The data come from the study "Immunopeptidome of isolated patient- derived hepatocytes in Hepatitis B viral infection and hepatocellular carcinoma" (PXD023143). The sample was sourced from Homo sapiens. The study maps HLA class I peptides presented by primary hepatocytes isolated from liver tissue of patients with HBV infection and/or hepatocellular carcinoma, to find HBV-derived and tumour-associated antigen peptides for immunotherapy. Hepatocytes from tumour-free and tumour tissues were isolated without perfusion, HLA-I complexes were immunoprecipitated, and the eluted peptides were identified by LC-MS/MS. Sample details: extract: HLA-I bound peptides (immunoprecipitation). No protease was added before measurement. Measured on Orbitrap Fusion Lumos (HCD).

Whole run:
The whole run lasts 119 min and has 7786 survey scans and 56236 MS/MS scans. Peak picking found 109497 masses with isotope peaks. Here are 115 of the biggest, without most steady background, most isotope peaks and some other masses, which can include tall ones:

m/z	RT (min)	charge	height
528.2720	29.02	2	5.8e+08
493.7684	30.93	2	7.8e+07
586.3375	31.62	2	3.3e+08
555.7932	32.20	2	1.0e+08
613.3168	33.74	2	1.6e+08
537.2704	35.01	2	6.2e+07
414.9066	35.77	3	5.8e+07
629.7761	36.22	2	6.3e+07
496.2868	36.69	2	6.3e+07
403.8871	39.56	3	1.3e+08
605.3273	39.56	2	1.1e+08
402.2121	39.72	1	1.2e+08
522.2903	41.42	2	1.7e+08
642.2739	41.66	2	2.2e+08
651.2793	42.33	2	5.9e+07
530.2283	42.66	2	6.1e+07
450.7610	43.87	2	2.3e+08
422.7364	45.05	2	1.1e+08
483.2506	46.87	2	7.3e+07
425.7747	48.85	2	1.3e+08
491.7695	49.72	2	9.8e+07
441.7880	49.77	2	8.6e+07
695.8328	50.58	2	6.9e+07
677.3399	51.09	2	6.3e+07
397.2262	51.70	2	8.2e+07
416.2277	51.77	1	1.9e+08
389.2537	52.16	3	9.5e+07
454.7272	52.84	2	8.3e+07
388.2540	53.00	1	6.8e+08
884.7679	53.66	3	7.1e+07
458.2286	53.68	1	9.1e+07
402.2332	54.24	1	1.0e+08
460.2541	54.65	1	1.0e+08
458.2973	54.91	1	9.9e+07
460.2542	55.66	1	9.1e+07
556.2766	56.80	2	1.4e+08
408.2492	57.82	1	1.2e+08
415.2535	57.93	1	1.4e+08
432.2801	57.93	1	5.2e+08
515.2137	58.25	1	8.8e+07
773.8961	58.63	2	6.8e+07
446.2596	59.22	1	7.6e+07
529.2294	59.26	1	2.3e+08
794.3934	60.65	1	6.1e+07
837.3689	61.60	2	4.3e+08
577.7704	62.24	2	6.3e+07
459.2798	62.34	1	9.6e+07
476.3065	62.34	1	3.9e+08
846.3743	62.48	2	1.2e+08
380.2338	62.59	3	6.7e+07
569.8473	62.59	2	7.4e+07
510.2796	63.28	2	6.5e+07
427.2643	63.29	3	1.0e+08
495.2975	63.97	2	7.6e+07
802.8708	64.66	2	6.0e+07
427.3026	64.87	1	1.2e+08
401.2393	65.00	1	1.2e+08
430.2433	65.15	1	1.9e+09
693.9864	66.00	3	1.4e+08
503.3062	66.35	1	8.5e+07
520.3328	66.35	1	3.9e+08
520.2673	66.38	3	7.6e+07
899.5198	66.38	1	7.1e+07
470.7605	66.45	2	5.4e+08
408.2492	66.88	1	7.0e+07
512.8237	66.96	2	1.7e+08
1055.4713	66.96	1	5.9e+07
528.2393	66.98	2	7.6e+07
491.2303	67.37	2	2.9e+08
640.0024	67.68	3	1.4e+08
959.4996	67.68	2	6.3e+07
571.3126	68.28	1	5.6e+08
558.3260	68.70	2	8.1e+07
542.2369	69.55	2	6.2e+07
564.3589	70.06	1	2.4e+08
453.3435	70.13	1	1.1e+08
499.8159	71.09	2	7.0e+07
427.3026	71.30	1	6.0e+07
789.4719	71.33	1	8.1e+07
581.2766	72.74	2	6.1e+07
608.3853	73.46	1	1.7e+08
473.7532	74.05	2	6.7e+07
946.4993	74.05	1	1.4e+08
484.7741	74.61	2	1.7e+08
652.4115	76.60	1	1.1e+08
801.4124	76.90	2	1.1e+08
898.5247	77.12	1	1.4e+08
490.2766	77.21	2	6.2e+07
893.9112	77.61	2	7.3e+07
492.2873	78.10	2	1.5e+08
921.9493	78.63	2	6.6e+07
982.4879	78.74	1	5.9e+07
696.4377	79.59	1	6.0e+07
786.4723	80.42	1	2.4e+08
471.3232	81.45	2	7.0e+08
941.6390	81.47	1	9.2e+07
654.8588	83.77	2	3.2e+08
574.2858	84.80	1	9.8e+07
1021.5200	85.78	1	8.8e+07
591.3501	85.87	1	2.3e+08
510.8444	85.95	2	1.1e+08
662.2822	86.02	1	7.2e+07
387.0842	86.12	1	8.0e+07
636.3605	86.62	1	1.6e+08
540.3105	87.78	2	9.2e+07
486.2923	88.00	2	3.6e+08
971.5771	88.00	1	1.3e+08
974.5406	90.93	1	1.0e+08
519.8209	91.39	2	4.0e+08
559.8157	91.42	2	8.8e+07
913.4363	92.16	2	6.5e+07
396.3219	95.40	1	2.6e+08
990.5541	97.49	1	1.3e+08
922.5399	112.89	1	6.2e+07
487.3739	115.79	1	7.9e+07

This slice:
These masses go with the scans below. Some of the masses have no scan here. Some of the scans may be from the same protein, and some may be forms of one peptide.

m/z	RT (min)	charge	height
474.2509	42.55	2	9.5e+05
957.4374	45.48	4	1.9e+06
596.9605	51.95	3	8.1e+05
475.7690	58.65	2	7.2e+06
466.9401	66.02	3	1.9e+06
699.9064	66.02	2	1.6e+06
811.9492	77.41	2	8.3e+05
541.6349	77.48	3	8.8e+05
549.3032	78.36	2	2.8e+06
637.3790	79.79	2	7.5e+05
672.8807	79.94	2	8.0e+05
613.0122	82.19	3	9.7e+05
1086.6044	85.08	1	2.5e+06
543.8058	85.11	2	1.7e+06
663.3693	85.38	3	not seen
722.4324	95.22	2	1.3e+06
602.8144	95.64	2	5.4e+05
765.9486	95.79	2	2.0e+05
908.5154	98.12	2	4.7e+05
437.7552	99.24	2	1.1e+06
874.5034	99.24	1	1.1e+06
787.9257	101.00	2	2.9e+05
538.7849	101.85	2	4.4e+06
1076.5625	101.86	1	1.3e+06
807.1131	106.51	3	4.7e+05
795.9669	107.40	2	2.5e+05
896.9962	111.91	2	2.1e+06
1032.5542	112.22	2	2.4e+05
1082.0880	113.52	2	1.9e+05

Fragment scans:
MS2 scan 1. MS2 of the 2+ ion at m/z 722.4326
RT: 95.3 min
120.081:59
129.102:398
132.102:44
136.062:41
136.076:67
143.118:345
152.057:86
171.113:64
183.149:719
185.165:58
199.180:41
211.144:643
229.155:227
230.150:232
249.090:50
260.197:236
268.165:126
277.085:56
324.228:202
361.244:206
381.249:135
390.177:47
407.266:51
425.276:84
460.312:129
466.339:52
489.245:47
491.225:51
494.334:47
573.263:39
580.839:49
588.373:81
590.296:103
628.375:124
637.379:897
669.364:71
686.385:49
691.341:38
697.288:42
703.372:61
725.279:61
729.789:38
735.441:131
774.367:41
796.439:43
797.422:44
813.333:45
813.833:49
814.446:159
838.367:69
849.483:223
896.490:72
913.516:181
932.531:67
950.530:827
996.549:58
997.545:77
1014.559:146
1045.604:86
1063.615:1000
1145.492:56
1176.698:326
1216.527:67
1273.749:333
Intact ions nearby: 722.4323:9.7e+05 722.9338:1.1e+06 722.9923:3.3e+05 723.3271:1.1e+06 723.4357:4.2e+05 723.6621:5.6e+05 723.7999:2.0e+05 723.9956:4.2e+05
Possible peptides:
* GIPLLTNFQVTKL | firm
Protein: Carbamoyl-phosphate synthase [ammonia], mitochondrial (CPS1, P31327)
Marked peaks: imm F = 120.081; y1 = 132.102; a2 = 143.118; b2 = 171.113; internal IP-CO = 183.149; internal IP = 211.144; internal TK = 230.150; y2 = 260.197; b3 = 268.165; internal IPL = 324.228; y3 = 361.244; b4 = 381.249; internal NFQ = 390.177; internal PLLT = 425.276; y4 = 460.312; a5 = 466.339; internal NFQV = 489.245; internal TNFQ = 491.225; b5 = 494.334; y5 = 588.373; y11-H2O++ = 628.375; y11++ = 637.379; internal PLLTNF = 686.385; y6 = 735.441; y7 = 849.483; y8 = 950.530; y9-H2O = 1045.604; y9 = 1063.615; y10 = 1176.698; y11 = 1273.749

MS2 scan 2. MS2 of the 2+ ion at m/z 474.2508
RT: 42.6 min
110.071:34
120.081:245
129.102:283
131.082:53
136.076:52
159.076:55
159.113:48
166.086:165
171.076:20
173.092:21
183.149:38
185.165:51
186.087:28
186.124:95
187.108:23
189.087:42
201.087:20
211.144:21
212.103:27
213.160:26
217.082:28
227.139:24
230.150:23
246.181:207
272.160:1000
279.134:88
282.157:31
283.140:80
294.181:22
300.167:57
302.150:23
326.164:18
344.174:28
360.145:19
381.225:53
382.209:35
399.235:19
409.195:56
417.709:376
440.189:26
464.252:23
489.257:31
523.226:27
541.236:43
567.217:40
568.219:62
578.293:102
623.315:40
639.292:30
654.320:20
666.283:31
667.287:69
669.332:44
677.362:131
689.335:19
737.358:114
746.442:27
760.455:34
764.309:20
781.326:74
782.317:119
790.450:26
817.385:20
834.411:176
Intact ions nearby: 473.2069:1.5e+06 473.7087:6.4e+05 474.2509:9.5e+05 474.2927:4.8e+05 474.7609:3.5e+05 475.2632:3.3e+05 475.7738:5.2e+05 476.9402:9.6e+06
Possible peptides:
* LPNNNTKF | firm
Protein: Carbamoyl-phosphate synthase [ammonia], mitochondrial (CPS1, P31327)
Marked peaks: imm F = 120.081; y1 = 166.086; a2 = 183.149; b2 = 211.144; y2 = 294.181; y7-NH3++ = 409.195; y7++ = 417.709; internal PNNN = 440.189; internal PNNNT = 541.236; y5 = 623.315; b6 = 654.320; internal PNNNTK = 669.332; y6 = 737.358; y7-NH3 = 817.385; y7 = 834.411

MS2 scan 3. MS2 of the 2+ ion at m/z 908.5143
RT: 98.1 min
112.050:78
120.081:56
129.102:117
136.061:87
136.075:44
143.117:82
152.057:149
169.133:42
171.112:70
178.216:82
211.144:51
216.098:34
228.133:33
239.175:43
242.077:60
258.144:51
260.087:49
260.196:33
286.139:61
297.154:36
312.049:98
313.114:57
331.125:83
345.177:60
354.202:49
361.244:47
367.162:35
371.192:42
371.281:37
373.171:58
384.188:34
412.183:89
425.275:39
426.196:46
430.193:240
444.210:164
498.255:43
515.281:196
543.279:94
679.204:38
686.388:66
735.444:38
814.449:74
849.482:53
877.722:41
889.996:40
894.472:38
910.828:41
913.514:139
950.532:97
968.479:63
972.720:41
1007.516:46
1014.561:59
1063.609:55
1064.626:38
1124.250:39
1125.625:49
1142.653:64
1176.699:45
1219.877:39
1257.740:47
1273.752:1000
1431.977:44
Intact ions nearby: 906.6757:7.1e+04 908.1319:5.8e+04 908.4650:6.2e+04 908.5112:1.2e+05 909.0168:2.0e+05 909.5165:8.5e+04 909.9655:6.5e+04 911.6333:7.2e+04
Relative to scan 1, the neutral mass is about 372.16 Da heavier. Shared peaks include scan 1's y2, y3, y6, y7, y8, y9, y10 and y11. Moved by the same mass: that scan's b2 to 543.279 (b6 here).
Possible peptides:
* AVDSGIPLLTNFQVTKL | firm
Protein: Carbamoyl-phosphate synthase [ammonia], mitochondrial (CPS1, P31327)
Marked peaks: imm F = 120.081; a2 = 143.117; b2 = 171.112; internal IP = 211.144; internal TN = 216.098; internal QV = 228.133; internal DSG-H2O = 242.077; a3 = 258.144; internal DSG = 260.087; y2 = 260.196; b3 = 286.139; a4 = 345.177; y3 = 361.244; b4 = 373.171; b5-H2O = 412.183; internal PLLT = 425.275; b5 = 430.193; a6 = 515.281; b6 = 543.279; internal PLLTNF = 686.388; y6 = 735.444; y15-H2O++ = 814.449; y7 = 849.482; y8 = 950.532; y9 = 1063.609; y10 = 1176.699; y11 = 1273.752

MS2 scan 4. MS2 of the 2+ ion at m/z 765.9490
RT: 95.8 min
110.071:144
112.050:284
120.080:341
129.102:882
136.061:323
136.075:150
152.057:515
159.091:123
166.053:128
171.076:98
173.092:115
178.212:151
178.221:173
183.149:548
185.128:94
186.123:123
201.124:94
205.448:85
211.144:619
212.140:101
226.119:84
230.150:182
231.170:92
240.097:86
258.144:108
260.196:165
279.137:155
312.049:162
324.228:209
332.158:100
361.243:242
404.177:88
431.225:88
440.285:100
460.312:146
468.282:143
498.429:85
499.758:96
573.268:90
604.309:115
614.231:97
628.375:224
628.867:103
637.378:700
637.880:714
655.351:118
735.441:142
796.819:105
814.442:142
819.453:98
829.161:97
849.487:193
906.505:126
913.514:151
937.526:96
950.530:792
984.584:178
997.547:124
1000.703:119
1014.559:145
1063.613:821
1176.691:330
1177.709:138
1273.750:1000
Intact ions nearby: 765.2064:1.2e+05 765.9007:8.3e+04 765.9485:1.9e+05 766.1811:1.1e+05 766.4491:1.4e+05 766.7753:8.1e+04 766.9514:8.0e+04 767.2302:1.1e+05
Compared with scan 1, this peptide measures about 87.03 Da heavier. Recurring here: scan 1's y4, y6, y7, y8, y9, y10, y11 and y11++. Moved by the same mass: scan 1's b2 to 258.144 (b3 here), b4 to 468.282 (b5 here).
Possible peptides:
* SGIPLLTNFQVTKL | firm
Protein: Carbamoyl-phosphate synthase [ammonia], mitochondrial (CPS1, P31327)
Marked peaks: imm F = 120.080; a3 = 230.150; b3 = 258.144; y2 = 260.196; internal IPL = 324.228; y3 = 361.243; a5 = 440.285; y4 = 460.312; b5 = 468.282; y11-H2O++ = 628.375; y11-NH3++ = 628.867; y11++ = 637.378; y11++ iso1 = 637.880; y6 = 735.441; y7 = 849.487; y8 = 950.530; y9 = 1063.613; y10 = 1176.691; y11 = 1273.750

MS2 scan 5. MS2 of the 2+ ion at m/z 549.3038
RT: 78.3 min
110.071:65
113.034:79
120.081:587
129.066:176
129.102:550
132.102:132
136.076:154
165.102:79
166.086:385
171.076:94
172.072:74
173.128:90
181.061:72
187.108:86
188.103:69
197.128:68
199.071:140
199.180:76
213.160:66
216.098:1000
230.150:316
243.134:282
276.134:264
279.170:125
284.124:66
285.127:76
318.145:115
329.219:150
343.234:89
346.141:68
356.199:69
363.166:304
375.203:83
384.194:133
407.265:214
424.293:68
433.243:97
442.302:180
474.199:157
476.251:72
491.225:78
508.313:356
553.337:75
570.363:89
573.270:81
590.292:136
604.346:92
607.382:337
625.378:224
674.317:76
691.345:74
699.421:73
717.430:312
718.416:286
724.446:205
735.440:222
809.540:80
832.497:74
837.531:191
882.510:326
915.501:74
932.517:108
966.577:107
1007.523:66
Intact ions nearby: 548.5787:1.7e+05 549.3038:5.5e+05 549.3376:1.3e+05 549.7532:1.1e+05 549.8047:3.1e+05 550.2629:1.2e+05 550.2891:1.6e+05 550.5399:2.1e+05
Possible peptides:
* TNFQVTKLF | firm
Protein: Carbamoyl-phosphate synthase [ammonia], mitochondrial (CPS1, P31327)
Marked peaks: imm F = 120.081; y1 = 166.086; a2 = 188.103; b2-NH3 = 199.071; b2 = 216.098; internal TK = 230.150; internal FQ = 276.134; y2 = 279.170; internal VTK = 329.219; internal TKL = 343.234; b3-NH3 = 346.141; b3 = 363.166; internal FQV = 375.203; y3 = 407.265; y7-NH3++ = 433.243; internal VTKL = 442.302; b4-NH3 = 474.199; internal FQVT = 476.251; b4 = 491.225; y4 = 508.313; b5-NH3 = 573.270; b5 = 590.292; y5 = 607.382; b6-NH3 = 674.317; b6 = 691.345; y6-H2O = 717.430; y6-NH3 = 718.416; y6 = 735.440; y7 = 882.510; b8-NH3 = 915.501; b8 = 932.517

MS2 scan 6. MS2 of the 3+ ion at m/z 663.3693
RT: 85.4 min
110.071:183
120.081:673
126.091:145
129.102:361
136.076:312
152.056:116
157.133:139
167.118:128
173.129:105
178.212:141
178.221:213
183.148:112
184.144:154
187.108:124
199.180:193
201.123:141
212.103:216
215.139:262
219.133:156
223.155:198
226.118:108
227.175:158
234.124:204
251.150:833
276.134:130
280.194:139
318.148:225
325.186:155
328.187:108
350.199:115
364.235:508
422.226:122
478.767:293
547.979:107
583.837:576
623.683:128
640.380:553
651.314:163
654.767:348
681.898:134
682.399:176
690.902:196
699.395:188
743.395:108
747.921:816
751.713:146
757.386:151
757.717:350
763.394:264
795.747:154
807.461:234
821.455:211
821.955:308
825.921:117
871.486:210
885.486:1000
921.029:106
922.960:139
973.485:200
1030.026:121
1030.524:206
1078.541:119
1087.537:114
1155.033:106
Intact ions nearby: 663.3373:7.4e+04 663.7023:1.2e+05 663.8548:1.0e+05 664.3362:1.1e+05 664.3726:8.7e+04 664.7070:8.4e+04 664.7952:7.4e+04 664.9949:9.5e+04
Possible peptides:
* RRTAVDSGIPLLTNFQVT | firm
Protein: Carbamoyl-phosphate synthase [ammonia], mitochondrial (CPS1, P31327)
Marked peaks: imm F = 120.081; y2-H2O = 201.123; y2 = 219.133; b6++ = 350.199; b8++ = 422.226; b9++ = 478.767; b11++ = 583.837; b12++ = 640.380; b13-H2O++ = 681.898; b13-H2O++ iso1 = 682.399; b13++ = 690.902; b6 = 699.395; b14++ = 747.921; b15++ = 821.455; b15++ iso1 = 821.955; b16++ = 885.486

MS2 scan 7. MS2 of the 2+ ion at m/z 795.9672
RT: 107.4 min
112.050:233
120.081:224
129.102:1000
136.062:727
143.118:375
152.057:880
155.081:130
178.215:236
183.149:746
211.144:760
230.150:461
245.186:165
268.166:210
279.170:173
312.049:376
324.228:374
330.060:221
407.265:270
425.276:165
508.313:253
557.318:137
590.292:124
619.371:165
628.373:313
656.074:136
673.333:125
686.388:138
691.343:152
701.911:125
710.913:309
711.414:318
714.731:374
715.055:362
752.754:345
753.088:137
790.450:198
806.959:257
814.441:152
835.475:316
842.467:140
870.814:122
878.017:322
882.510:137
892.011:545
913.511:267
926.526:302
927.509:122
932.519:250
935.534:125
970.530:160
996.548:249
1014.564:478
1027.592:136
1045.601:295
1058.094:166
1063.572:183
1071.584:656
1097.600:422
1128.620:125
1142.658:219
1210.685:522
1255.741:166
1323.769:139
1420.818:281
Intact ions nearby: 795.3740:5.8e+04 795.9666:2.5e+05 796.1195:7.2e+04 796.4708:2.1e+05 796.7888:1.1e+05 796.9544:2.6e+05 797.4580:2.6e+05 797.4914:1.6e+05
Relative to scan 1, the neutral mass is about 147.07 Da heavier. Recurring here: scan 1's b3. Moved by the same mass: scan 1's y1 to 279.170 (y2 here), y2 to 407.265 (y3 here), y3 to 508.313 (y4 here), y6 to 882.510 (y7 here), y7 to 996.548 (y8 here).
Possible peptides:
* GIPLLTNFQVTKLF | firm
Protein: Carbamoyl-phosphate synthase [ammonia], mitochondrial (CPS1, P31327)
Marked peaks: imm F = 120.081; a2 = 143.118; b3 = 268.166; y2 = 279.170; y3 = 407.265; y4 = 508.313; y12-H2O++ = 701.911; y12++ = 710.913; y12++ iso1 = 711.414; y7 = 882.510; y8 = 996.548; y9 = 1097.600; y10 = 1210.685; y11 = 1323.769; y12 = 1420.818

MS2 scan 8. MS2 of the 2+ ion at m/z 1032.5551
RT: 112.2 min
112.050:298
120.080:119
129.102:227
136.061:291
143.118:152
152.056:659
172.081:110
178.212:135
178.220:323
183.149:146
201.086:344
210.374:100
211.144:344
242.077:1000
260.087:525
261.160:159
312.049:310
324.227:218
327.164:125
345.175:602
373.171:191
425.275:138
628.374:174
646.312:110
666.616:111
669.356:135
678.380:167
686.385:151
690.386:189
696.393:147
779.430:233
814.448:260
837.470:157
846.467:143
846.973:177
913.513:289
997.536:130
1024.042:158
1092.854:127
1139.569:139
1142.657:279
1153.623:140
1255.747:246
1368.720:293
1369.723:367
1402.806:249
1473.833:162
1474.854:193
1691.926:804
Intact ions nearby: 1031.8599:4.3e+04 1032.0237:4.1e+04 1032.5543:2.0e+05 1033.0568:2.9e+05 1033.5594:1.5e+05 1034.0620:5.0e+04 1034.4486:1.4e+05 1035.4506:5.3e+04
Possible peptides:
* DSGIPLLTNFQVTKLFAEA | good
Protein: Carbamoyl-phosphate synthase [ammonia], mitochondrial (CPS1, P31327)
Marked peaks: imm F = 120.080; internal IP-CO = 183.149; y2-H2O = 201.086; internal IP = 211.144; b3-H2O = 242.077; b3 = 260.087; internal LF = 261.160; internal IPL = 324.227; a4 = 345.175; b4 = 373.171; internal PLLT = 425.275; y6 = 678.380; internal PLLTNF = 686.385; b7 = 696.393; y7 = 779.430; b15++ = 814.448; y15-H2O++ = 837.470; y15++ = 846.467; y15++ iso1 = 846.973; p-NH3++ = 1024.042; y10 = 1153.623; y12 = 1368.720; y12 iso1 = 1369.723; y15 = 1691.926

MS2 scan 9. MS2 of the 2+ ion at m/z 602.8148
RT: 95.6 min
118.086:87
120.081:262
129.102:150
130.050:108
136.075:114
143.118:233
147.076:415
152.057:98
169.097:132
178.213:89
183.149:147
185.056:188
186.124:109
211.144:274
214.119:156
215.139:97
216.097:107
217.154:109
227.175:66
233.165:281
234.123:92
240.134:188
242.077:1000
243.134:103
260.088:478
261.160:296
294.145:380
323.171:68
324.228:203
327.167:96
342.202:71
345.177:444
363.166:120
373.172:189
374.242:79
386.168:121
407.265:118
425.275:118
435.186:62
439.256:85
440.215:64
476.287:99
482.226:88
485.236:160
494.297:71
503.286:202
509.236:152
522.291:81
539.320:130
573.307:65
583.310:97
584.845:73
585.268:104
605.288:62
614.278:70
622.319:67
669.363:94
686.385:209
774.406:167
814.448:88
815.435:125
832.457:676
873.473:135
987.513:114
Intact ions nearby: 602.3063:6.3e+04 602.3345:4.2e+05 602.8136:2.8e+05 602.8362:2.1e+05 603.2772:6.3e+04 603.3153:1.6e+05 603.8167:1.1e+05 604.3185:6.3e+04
Relative to scan 8, this peptide measures about 859.48 Da lighter. Recurring here: that scan's b3 and b4. Shifted by that mass: that scan's y10 to 294.145 (y2 here), y12 to 509.236 (y4 here), y15 to 832.457 (y7 here).
Possible peptides:
* DSGIPLLTNFQ | firm
Protein: Carbamoyl-phosphate synthase [ammonia], mitochondrial (CPS1, P31327)
Marked peaks: imm F = 120.081; y1-NH3 = 130.050; y1 = 147.076; b2-H2O = 185.056; b3-H2O = 242.077; b3 = 260.088; y2 = 294.145; internal IPL = 324.228; a4 = 345.177; internal TNF = 363.166; b4 = 373.172; internal PLLT = 425.275; y4 = 509.236; internal PLLTN = 539.320; b6 = 583.310; y5-NH3 = 605.288; y5 = 622.319; internal PLLTNF = 686.385; y7-H2O = 814.448; y7-NH3 = 815.435; y7 = 832.457

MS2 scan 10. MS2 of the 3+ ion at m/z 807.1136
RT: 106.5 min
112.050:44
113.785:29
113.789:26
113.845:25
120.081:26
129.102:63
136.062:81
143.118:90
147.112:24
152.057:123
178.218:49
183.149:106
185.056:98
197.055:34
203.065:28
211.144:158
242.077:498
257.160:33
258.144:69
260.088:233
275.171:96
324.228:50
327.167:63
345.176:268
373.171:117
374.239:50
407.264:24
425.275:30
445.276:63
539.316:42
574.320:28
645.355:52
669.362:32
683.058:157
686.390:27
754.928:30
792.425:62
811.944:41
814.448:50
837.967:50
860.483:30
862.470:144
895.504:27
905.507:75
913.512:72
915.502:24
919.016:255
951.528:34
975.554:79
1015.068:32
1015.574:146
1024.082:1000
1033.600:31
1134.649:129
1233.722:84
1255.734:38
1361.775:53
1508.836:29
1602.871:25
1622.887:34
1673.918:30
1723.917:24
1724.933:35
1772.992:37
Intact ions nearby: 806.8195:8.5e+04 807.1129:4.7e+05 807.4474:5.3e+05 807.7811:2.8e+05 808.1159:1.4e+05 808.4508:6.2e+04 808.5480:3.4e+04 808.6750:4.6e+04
Against scan 8, the neutral mass is about 355.22 Da heavier. Recurring here: that scan's b3, b4 and b15++. Shifted by that mass, divided by the ion's charge: scan 8's y6 to 1033.600 (y9 here), y7 to 1134.649 (y10 here), y10 to 1508.836 (y13 here), y15++ to 1024.082 (y18++ here).
Possible peptides:
* DSGIPLLTNFQVTKLFAEAVQK | firm
Protein: Carbamoyl-phosphate synthase [ammonia], mitochondrial (CPS1, P31327)
Marked peaks: imm F = 120.081; y1-H2O = 129.102; y1 = 147.112; internal IP-CO = 183.149; b2-H2O = 185.056; b2 = 203.065; internal IP = 211.144; b3-H2O = 242.077; y2-H2O = 257.160; y2-NH3 = 258.144; b3 = 260.088; y2 = 275.171; internal IPL = 324.228; a4 = 345.176; b4 = 373.171; y3 = 374.239; internal PLLT = 425.275; y4 = 445.276; internal PLLTN = 539.316; y5 = 574.320; y6 = 645.355; internal PLLTNF = 686.390; y13++ = 754.928; y7 = 792.425; y14++ = 811.944; b15++ = 814.448; y15++ = 862.470; y8 = 905.507; y16++ = 919.016; y17++ = 975.554; y18-H2O++ = 1015.068; y18++ = 1024.082; y9 = 1033.600; y10 = 1134.649; y11 = 1233.722; y12 = 1361.775; y13 = 1508.836; y14 = 1622.887

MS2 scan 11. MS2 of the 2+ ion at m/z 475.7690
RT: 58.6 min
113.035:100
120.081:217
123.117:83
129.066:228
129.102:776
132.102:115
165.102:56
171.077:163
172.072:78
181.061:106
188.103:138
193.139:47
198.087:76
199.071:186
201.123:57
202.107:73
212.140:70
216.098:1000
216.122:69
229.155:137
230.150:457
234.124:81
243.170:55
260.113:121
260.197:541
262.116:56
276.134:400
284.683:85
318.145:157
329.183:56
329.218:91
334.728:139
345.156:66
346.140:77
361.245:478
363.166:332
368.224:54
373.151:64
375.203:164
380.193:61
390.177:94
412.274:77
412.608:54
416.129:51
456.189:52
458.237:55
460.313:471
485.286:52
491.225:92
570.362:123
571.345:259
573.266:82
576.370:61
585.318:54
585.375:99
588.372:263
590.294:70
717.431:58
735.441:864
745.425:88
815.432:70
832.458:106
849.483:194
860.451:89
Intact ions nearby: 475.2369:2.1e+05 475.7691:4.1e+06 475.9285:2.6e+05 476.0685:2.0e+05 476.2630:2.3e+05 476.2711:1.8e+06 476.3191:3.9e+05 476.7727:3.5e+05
Against scan 5, the neutral mass is about 147.07 Da lighter. Shared peaks include scan 5's b2, b3, b4 and b5. Moved by the same mass: that scan's y2 to 132.102 (y1 here), y3 to 260.197 (y2 here), y4 to 361.245 (y3 here), y5 to 460.313 (y4 here), y6 to 588.372 (y5 here).
Possible peptides:
* TNFQVTKL | firm
Protein: Carbamoyl-phosphate synthase [ammonia], mitochondrial (CPS1, P31327)
Marked peaks: imm F = 120.081; y1 = 132.102; a2 = 188.103; b2-H2O = 198.087; b2-NH3 = 199.071; internal VT = 201.123; internal TK-H2O = 212.140; b2 = 216.098; internal TK = 230.150; y2-NH3 = 243.170; y2 = 260.197; internal FQ = 276.134; internal QVT = 329.183; internal VTK = 329.218; b3-H2O = 345.156; b3-NH3 = 346.140; y3 = 361.245; b3 = 363.166; y6++ = 368.224; internal FQV = 375.203; internal NFQ = 390.177; y4 = 460.313; b4 = 491.225; y5-H2O = 570.362; y5-NH3 = 571.345; b5-NH3 = 573.266; y5 = 588.372; b5 = 590.294; y6-H2O = 717.431; y6 = 735.441; y7-NH3 = 832.458; y7 = 849.483

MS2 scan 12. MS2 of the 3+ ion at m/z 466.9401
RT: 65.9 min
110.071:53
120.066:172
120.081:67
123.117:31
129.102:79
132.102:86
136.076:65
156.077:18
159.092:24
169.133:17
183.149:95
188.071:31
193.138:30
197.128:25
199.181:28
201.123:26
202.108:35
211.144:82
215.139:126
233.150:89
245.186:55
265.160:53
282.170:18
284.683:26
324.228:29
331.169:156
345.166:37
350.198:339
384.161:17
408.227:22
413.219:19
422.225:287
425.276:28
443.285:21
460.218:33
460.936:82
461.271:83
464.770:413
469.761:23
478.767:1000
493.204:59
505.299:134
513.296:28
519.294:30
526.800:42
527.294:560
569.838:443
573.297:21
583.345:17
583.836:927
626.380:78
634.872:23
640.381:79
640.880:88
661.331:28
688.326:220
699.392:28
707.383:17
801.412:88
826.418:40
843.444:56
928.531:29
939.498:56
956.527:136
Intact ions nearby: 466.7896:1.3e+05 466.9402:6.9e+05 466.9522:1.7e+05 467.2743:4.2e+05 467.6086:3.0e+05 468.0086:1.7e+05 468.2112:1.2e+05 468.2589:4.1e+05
Relative to scan 6, the neutral mass is about 589.29 Da lighter. Recurring here: that scan's b6, b6++, b8++, b9++, b11++ and b12++.
Possible peptides:
* RRTAVDSGIPLLT | firm
Protein: Carbamoyl-phosphate synthase [ammonia], mitochondrial (CPS1, P31327)
Marked peaks: y1 = 120.066; internal IP-CO = 183.149; internal IP = 211.144; y2-H2O = 215.139; y2 = 233.150; internal IPL = 324.228; b6++ = 350.198; b8-H2O++ = 413.219; b8++ = 422.225; y4-H2O = 425.276; y4 = 443.285; p-H2O+++ = 460.936; p-H2O+++ iso1 = 461.271; b9-H2O++ = 469.761; b9++ = 478.767; b10++ = 527.294; b11++ = 583.836; b12++ = 640.381; b12++ iso1 = 640.880; b6 = 699.392; b8-NH3 = 826.418; b8 = 843.444; a9 = 928.531; b9-NH3 = 939.498; b9 = 956.527

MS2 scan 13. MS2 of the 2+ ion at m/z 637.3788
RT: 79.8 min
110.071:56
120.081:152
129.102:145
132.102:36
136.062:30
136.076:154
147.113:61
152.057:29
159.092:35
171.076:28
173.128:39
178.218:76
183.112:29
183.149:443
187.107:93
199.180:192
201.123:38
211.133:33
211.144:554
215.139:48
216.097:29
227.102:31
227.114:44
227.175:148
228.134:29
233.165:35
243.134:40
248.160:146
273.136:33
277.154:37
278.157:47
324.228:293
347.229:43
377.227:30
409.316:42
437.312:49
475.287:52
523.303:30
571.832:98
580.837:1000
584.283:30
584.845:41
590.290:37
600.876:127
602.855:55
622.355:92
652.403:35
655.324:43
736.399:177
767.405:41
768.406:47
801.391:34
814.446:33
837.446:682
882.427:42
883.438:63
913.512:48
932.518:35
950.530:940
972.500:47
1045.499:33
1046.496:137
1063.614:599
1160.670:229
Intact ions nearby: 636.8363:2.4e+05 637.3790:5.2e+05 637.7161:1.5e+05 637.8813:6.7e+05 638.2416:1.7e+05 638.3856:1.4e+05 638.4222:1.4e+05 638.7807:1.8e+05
Possible peptides:
* IPLLTNFQVTK | firm
Protein: Carbamoyl-phosphate synthase [ammonia], mitochondrial (CPS1, P31327)
Marked peaks: imm F = 120.081; y1-H2O = 129.102; y1 = 147.113; internal VT-CO = 173.128; internal VT-H2O = 183.112; a2 = 183.149; internal LL-CO = 199.180; internal VT = 201.123; b2 = 211.144; internal LT = 215.139; internal TN = 216.097; internal LL = 227.175; internal QV = 228.134; y2 = 248.160; b3 = 324.228; y3 = 347.229; a4 = 409.316; b4 = 437.312; y4 = 475.287; y9-H2O++ = 523.303; y10-H2O++ = 571.832; y10++ = 580.837; y5 = 622.355; b6 = 652.403; y6 = 736.399; y7 = 837.446; y8-H2O = 932.518; y8 = 950.530; y9 = 1063.614; y10 = 1160.670

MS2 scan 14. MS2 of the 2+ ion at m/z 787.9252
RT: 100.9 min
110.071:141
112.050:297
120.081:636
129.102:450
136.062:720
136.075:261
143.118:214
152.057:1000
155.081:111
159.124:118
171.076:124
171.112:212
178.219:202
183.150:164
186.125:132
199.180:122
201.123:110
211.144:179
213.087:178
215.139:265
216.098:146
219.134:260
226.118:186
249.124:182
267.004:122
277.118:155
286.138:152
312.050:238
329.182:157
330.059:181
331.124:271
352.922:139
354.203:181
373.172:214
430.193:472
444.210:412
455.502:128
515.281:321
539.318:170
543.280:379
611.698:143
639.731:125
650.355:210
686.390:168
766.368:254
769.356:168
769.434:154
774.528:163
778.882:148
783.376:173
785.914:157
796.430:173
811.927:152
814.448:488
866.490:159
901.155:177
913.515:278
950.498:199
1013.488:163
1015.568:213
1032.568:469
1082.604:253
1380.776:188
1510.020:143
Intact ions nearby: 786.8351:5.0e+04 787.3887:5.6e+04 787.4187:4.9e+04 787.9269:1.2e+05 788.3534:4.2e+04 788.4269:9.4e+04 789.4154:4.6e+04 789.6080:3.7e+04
Relative to scan 3, this peptide measures about 241.18 Da lighter. Recurring here: scan 3's b2, b3, b4, b5 and b6. Moved by the same mass: scan 3's y11 to 1032.568 (y9 here).
Possible peptides:
* AVDSGIPLLTNFQVT | firm
Protein: Carbamoyl-phosphate synthase [ammonia], mitochondrial (CPS1, P31327)
Marked peaks: imm F = 120.081; a2 = 143.118; b2 = 171.112; y2-H2O = 201.123; y2 = 219.134; b3 = 286.138; y3-H2O = 329.182; b4 = 373.172; b5 = 430.193; a6 = 515.281; internal PLLTN = 539.318; b6 = 543.280; internal PLLTNF = 686.390; b9 = 866.490; y9 = 1032.568

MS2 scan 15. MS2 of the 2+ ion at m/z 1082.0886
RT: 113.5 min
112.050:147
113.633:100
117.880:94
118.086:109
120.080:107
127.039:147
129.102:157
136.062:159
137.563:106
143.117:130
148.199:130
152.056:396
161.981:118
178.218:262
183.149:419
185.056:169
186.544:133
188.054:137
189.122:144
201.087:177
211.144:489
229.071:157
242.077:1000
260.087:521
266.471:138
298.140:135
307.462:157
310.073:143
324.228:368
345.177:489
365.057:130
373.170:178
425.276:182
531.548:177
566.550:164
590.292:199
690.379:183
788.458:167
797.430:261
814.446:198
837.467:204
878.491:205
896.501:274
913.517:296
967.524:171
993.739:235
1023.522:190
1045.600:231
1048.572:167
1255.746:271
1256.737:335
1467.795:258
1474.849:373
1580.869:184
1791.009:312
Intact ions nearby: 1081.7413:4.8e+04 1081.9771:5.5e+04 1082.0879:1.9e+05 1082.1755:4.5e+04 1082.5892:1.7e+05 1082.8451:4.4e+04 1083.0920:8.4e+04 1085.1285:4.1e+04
Against scan 8, this peptide measures about 99.07 Da heavier. Shared peaks include that scan's b3, b4 and b15++. Shifted by that mass: scan 8's y7 to 878.491 (y8 here), y12 to 1467.795 (y13 here), y15 to 1791.009 (y16 here).
Possible peptides:
* DSGIPLLTNFQVTKLFAEAV | good
Protein: Carbamoyl-phosphate synthase [ammonia], mitochondrial (CPS1, P31327)
Marked peaks: y1 = 118.086; imm F = 120.080; b2-H2O = 185.056; y2 = 189.122; b3-H2O = 242.077; b3 = 260.087; internal IPL = 324.228; a4 = 345.177; b4 = 373.170; internal PLLT = 425.276; b8 = 797.430; b15++ = 814.446; y8 = 878.491; y13 = 1467.795; y14 = 1580.869; y16 = 1791.009

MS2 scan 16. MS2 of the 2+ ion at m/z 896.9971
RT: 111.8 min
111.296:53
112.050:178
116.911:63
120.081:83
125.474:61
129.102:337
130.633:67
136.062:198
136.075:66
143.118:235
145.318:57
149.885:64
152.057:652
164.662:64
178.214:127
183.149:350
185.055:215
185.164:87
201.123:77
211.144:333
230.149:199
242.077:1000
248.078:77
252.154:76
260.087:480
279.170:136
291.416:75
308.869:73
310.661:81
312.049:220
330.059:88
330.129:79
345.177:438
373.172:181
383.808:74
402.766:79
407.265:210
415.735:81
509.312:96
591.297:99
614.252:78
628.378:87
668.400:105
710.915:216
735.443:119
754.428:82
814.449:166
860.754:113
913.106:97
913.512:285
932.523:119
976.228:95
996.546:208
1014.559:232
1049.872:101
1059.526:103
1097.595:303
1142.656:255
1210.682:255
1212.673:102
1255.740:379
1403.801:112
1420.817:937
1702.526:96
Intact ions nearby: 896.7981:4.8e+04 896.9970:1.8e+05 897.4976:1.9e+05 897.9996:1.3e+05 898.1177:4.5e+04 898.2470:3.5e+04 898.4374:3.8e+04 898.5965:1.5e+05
Relative to scan 7, this peptide measures about 202.06 Da heavier. Shared peaks include that scan's y2, y3, y8, y9, y10, y12 and y12++.
Possible peptides:
* DSGIPLLTNFQVTKLF | firm
Protein: Carbamoyl-phosphate synthase [ammonia], mitochondrial (CPS1, P31327)
Marked peaks: imm F = 120.081; b2-H2O = 185.055; b3-H2O = 242.077; b3 = 260.087; y2 = 279.170; a4 = 345.177; b4 = 373.172; y3 = 407.265; y12++ = 710.915; y6 = 735.443; b15++ = 814.449; y8 = 996.546; y9 = 1097.595; y10 = 1210.682; y12-NH3 = 1403.801; y12 = 1420.817

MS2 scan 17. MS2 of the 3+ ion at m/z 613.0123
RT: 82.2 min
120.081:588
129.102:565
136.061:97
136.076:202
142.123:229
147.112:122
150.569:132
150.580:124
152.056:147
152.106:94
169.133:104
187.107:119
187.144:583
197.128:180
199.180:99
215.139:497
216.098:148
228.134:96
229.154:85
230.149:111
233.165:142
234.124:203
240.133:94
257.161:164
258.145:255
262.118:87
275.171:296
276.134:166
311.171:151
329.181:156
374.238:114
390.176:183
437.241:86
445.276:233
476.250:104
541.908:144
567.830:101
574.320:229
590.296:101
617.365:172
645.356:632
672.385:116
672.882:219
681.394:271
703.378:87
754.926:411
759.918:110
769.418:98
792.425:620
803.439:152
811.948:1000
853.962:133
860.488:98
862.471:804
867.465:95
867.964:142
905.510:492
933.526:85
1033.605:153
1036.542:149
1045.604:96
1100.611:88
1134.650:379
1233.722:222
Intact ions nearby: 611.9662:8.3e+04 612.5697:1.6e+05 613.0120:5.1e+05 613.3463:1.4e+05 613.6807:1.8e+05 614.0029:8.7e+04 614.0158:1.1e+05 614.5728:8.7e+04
Against scan 10, this peptide measures about 582.30 Da lighter. Shared peaks include that scan's y7, y8, y9, y10, y11, y13++, y14++ and y15++.
Possible peptides:
* LTNFQVTKLFAEAVQK | firm
Protein: Carbamoyl-phosphate synthase [ammonia], mitochondrial (CPS1, P31327)
Marked peaks: imm F = 120.081; y1-H2O = 129.102; y1 = 147.112; a2 = 187.144; b2-H2O = 197.128; b2 = 215.139; internal TN = 216.098; internal QV = 228.134; internal TK = 230.149; internal NF-CO = 234.124; y2-H2O = 257.161; y2-NH3 = 258.145; internal NF = 262.118; y2 = 275.171; internal FQ = 276.134; b3-H2O = 311.171; b3 = 329.181; y3 = 374.238; internal NFQ = 390.176; y4 = 445.276; b4 = 476.250; y10++ = 567.830; y5 = 574.320; y11++ = 617.365; y6 = 645.356; y12-H2O++ = 672.385; y12-NH3++ = 672.882; y12++ = 681.394; b6 = 703.378; y13++ = 754.926; y7 = 792.425; y14-NH3++ = 803.439; y14++ = 811.948; y15-NH3++ = 853.962; y15++ = 862.471; y8 = 905.510; y9 = 1033.605; b9 = 1045.604; y10 = 1134.650; y11 = 1233.722

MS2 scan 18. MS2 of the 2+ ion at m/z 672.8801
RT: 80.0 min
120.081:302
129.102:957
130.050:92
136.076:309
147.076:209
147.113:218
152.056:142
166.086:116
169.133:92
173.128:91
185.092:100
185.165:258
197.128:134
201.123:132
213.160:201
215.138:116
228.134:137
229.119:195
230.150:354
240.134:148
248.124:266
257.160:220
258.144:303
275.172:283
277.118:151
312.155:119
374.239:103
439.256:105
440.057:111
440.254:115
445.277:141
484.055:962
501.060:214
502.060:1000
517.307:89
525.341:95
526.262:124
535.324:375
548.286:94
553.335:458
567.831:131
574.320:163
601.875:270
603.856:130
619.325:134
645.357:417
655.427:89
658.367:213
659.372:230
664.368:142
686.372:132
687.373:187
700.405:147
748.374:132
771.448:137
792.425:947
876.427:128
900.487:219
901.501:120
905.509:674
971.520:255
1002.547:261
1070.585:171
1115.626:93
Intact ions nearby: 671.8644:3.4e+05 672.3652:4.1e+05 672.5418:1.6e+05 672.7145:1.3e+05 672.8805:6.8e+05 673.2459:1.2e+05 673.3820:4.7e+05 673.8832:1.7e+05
Against scan 17, the neutral mass is about 492.27 Da lighter. The peaks in common include scan 17's y2, y3, y4, y5, y6, y7, y8 and y10++. Shifted by that mass: that scan's b9 to 553.335 (b5 here).
Possible peptides:
* (-17.03)-QVTKLFAEAVQK | firm
Protein: Carbamoyl-phosphate synthase [ammonia], mitochondrial (CPS1, P31327)
Marked peaks: imm F = 120.081; y1-H2O = 129.102; y1 = 147.113; y2-H2O = 257.160; y2-NH3 = 258.144; y2 = 275.172; b3 = 312.155; y3 = 374.239; b4 = 440.254; y4 = 445.277; y9++ = 517.307; a5 = 525.341; b5-H2O = 535.324; b5 = 553.335; y10++ = 567.831; y5 = 574.320; y6 = 645.357; p-NH3++ = 664.368; b6 = 700.405; b7 = 771.448; y7 = 792.425; b8 = 900.487; y8 = 905.509; b9 = 971.520; b10 = 1070.585

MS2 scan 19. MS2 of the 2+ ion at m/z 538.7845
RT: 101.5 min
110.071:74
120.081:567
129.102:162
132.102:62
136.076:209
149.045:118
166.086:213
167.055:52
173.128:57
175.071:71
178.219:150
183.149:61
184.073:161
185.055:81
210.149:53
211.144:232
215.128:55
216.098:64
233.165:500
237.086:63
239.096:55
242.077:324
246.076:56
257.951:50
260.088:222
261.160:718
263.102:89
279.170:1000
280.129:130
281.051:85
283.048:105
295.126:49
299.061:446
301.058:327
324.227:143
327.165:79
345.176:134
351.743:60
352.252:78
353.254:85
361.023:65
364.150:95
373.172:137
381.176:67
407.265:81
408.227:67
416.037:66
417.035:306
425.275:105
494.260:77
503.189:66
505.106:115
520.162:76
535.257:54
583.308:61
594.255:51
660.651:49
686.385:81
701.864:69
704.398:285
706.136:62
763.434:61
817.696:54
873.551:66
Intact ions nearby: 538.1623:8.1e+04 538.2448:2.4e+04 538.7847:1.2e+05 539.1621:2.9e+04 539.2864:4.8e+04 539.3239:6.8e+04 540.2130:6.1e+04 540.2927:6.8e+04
Compared with scan 9, the neutral mass is about 128.06 Da lighter. Shared peaks include scan 9's b3, b4 and b6. Shifted by that mass: scan 9's y2 to 166.086 (y1 here), y4 to 381.176 (y3 here), y5 to 494.260 (y4 here), y7 to 704.398 (y6 here).
Possible peptides:
* DSGIPLLTNF | firm
Protein: Carbamoyl-phosphate synthase [ammonia], mitochondrial (CPS1, P31327)
Marked peaks: imm F = 120.081; y1 = 166.086; a2 = 175.071; b2-H2O = 185.055; b3-H2O = 242.077; b3 = 260.088; y2-NH3 = 263.102; y2 = 280.129; internal IPL = 324.227; a4 = 345.176; y3-NH3 = 364.150; b4 = 373.172; y3 = 381.176; internal PLLT = 425.275; y4 = 494.260; b6 = 583.308; y6-H2O = 686.385; y6 = 704.398

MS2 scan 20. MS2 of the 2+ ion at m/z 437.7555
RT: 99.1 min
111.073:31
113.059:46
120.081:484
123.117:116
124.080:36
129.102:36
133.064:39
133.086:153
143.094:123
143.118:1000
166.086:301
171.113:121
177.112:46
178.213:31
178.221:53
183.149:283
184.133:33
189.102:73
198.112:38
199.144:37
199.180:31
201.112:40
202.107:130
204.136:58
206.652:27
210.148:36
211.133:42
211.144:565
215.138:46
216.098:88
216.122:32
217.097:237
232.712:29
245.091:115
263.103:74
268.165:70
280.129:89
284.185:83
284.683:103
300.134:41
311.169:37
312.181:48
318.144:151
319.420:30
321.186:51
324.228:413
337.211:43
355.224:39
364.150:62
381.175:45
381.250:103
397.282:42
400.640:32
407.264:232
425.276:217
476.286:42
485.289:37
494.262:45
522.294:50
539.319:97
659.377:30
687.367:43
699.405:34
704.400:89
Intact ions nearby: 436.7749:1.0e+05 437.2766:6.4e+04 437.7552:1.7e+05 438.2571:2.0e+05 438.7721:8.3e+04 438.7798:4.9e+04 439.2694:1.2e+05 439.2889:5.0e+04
Against scan 19, the neutral mass is about 202.06 Da lighter. Recurring here: scan 19's y1, y2, y3, y4 and y6. Shifted by that mass: that scan's b4 to 171.113 (b2 here), b6 to 381.250 (b4 here).
Possible peptides:
* GIPLLTNF | good
Protein: Carbamoyl-phosphate synthase [ammonia], mitochondrial (CPS1, P31327)
Marked peaks: imm F = 120.081; a2 = 143.118; y1 = 166.086; b2 = 171.113; y2-NH3 = 263.103; b3 = 268.165; y2 = 280.129; internal IPL = 324.228; y3-NH3 = 364.150; y3 = 381.175; b4 = 381.250; internal PLLT = 425.276; y4 = 494.262; internal PLLTN = 539.319; y6-NH3 = 687.367; y6 = 704.400

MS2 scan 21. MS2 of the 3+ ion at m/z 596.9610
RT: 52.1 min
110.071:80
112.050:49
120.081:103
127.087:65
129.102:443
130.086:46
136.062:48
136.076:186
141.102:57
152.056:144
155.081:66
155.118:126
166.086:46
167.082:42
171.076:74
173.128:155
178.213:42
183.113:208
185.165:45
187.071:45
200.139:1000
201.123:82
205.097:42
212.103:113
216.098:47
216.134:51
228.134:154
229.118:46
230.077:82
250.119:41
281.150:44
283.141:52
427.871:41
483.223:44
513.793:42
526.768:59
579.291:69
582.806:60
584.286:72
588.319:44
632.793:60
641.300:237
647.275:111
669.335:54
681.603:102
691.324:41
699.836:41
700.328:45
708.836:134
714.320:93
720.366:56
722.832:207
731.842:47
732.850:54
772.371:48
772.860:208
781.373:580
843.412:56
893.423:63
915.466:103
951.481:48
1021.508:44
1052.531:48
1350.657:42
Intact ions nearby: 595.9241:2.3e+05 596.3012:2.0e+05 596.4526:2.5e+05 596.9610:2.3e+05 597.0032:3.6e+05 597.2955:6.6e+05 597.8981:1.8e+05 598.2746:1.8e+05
Possible peptides:
* NLPNNNTKFVHDNYV | firm
Protein: Carbamoyl-phosphate synthase [ammonia], mitochondrial (CPS1, P31327)
Marked peaks: imm H = 110.071; imm F = 120.081; imm Y = 136.076; a2 = 200.139; internal PN = 212.103; internal NT = 216.098; b2 = 228.134; internal DN = 230.077; y2 = 281.150; y5 = 647.275; internal PNNNTK = 669.335; y12++ = 732.850; y13-H2O++ = 772.371; y13-NH3++ = 772.860; y13++ = 781.373; y7 = 893.423; y8 = 1021.508; y11 = 1350.657

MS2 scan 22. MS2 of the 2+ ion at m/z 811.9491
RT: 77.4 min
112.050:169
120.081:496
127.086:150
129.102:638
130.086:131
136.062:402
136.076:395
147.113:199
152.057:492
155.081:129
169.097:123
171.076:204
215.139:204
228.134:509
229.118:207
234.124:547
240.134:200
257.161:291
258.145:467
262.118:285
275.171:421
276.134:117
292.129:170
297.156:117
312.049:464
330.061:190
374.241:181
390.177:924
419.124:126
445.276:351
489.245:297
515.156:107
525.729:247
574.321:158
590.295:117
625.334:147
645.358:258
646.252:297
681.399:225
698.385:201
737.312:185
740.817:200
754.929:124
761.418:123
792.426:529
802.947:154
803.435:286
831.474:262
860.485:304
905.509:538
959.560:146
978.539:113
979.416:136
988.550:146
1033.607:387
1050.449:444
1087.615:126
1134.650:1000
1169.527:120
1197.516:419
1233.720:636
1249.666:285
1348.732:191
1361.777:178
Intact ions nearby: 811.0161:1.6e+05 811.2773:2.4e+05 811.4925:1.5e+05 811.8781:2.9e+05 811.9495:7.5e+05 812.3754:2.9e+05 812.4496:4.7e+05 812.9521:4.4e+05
Relative to scan 17, this peptide measures about 214.13 Da lighter. The peaks in common include that scan's y6, y7, y8, y9, y10, y11, y12++ and y13++. Shifted by that mass: scan 17's b4 to 262.118 (b2 here), b6 to 489.245 (b4 here), b9 to 831.474 (b7 here).
Possible peptides:
* NFQVTKLFAEAVQK | firm
Protein: Carbamoyl-phosphate synthase [ammonia], mitochondrial (CPS1, P31327)
Marked peaks: imm F = 120.081; y1-H2O = 129.102; y1-NH3 = 130.086; y1 = 147.113; internal QV = 228.134; a2 = 234.124; y2-H2O = 257.161; y2-NH3 = 258.145; b2 = 262.118; y2 = 275.171; internal FQ = 276.134; y3 = 374.241; b3 = 390.177; y4 = 445.276; b4 = 489.245; y5 = 574.321; b5 = 590.295; b11++ = 625.334; y6 = 645.358; y12++ = 681.399; y13++ = 754.929; y7 = 792.426; p-H2O++ = 802.947; p-NH3++ = 803.435; b7 = 831.474; y8 = 905.509; b8 = 978.539; y9 = 1033.607; y10 = 1134.650; y11 = 1233.720; b11 = 1249.666; b12 = 1348.732; y12 = 1361.777

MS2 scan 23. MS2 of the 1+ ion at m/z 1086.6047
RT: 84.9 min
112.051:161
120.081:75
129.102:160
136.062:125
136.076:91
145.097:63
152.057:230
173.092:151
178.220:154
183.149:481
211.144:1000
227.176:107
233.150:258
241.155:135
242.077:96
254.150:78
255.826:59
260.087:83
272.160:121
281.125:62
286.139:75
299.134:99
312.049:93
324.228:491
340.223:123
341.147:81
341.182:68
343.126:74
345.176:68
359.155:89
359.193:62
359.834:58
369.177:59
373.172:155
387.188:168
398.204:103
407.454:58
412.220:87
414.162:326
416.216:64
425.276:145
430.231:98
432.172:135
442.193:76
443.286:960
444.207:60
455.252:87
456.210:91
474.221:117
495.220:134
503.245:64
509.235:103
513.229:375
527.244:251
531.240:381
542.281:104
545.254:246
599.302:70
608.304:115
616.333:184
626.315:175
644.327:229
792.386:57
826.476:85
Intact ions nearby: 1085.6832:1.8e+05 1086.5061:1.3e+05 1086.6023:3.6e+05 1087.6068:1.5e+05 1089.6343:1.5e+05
Relative to scan 12, this peptide measures about 312.20 Da lighter. The peaks in common include scan 12's y2 and y4. Moved by the same mass: that scan's b6 to 387.188 (b4 here), b8 to 531.240 (b6 here), b9 to 644.327 (b7 here).
Possible peptides:
* TAVDSGIPLLT | firm
Protein: Carbamoyl-phosphate synthase [ammonia], mitochondrial (CPS1, P31327)
Marked peaks: a2 = 145.097; b2 = 173.092; y2 = 233.150; internal DSG-H2O = 242.077; internal DSG = 260.087; b3 = 272.160; internal AVD = 286.139; internal IPL = 324.228; internal VDSG = 359.155; a4 = 359.193; internal AVDS = 373.172; b4 = 387.188; y4-H2O = 425.276; y4 = 443.286; b5-H2O = 456.210; b5 = 474.221; a6 = 503.245; b6-H2O = 513.229; b6 = 531.240; a7 = 616.333; b7-H2O = 626.315; b7 = 644.327

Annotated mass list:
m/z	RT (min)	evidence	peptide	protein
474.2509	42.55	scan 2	LPNNNTKF	CPS1
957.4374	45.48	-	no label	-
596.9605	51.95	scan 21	NLPNNNTKFVHDNYV	CPS1
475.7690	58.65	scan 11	TNFQVTKL	CPS1
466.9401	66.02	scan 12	RRTAVDSGIPLLT	CPS1
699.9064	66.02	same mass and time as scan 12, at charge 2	RRTAVDSGIPLLT	CPS1
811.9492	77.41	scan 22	NFQVTKLFAEAVQK	CPS1
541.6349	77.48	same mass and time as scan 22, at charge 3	NFQVTKLFAEAVQK	CPS1
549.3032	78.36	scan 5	TNFQVTKLF	CPS1
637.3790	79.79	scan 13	IPLLTNFQVTK	CPS1
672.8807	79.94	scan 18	(-17.03)-QVTKLFAEAVQK	CPS1
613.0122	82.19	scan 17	LTNFQVTKLFAEAVQK	CPS1
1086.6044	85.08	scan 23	TAVDSGIPLLT	CPS1
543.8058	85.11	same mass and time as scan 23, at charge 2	TAVDSGIPLLT	CPS1
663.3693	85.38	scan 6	RRTAVDSGIPLLTNFQVT	CPS1
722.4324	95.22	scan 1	GIPLLTNFQVTKL	CPS1
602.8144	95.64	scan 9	DSGIPLLTNFQ	CPS1
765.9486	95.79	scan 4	SGIPLLTNFQVTKL	CPS1
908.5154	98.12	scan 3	AVDSGIPLLTNFQVTKL	CPS1
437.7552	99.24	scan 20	GIPLLTNF	CPS1
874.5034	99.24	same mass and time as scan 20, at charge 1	GIPLLTNF	CPS1
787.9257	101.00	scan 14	AVDSGIPLLTNFQVT	CPS1
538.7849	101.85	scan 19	DSGIPLLTNF	CPS1
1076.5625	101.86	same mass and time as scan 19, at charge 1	DSGIPLLTNF	CPS1
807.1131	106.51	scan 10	DSGIPLLTNFQVTKLFAEAVQK	CPS1
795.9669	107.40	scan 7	GIPLLTNFQVTKLF	CPS1
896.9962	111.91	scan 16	DSGIPLLTNFQVTKLF	CPS1
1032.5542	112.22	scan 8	DSGIPLLTNFQVTKLFAEA	CPS1
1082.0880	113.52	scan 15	DSGIPLLTNFQVTKLFAEAV	CPS1

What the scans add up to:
- Scans 1, 2, 3, 4, 5, 6, 7, 8, 9, 10, 11, 12, 13, 14, 15, 16, 17, 18, 19, 20, 21, 22 and 23: 23 peptides of Carbamoyl-phosphate synthase [ammonia], mitochondrial (CPS1, P31327). These scans cover residues 1437-1451 and 1453-1479 of its 1500 residues.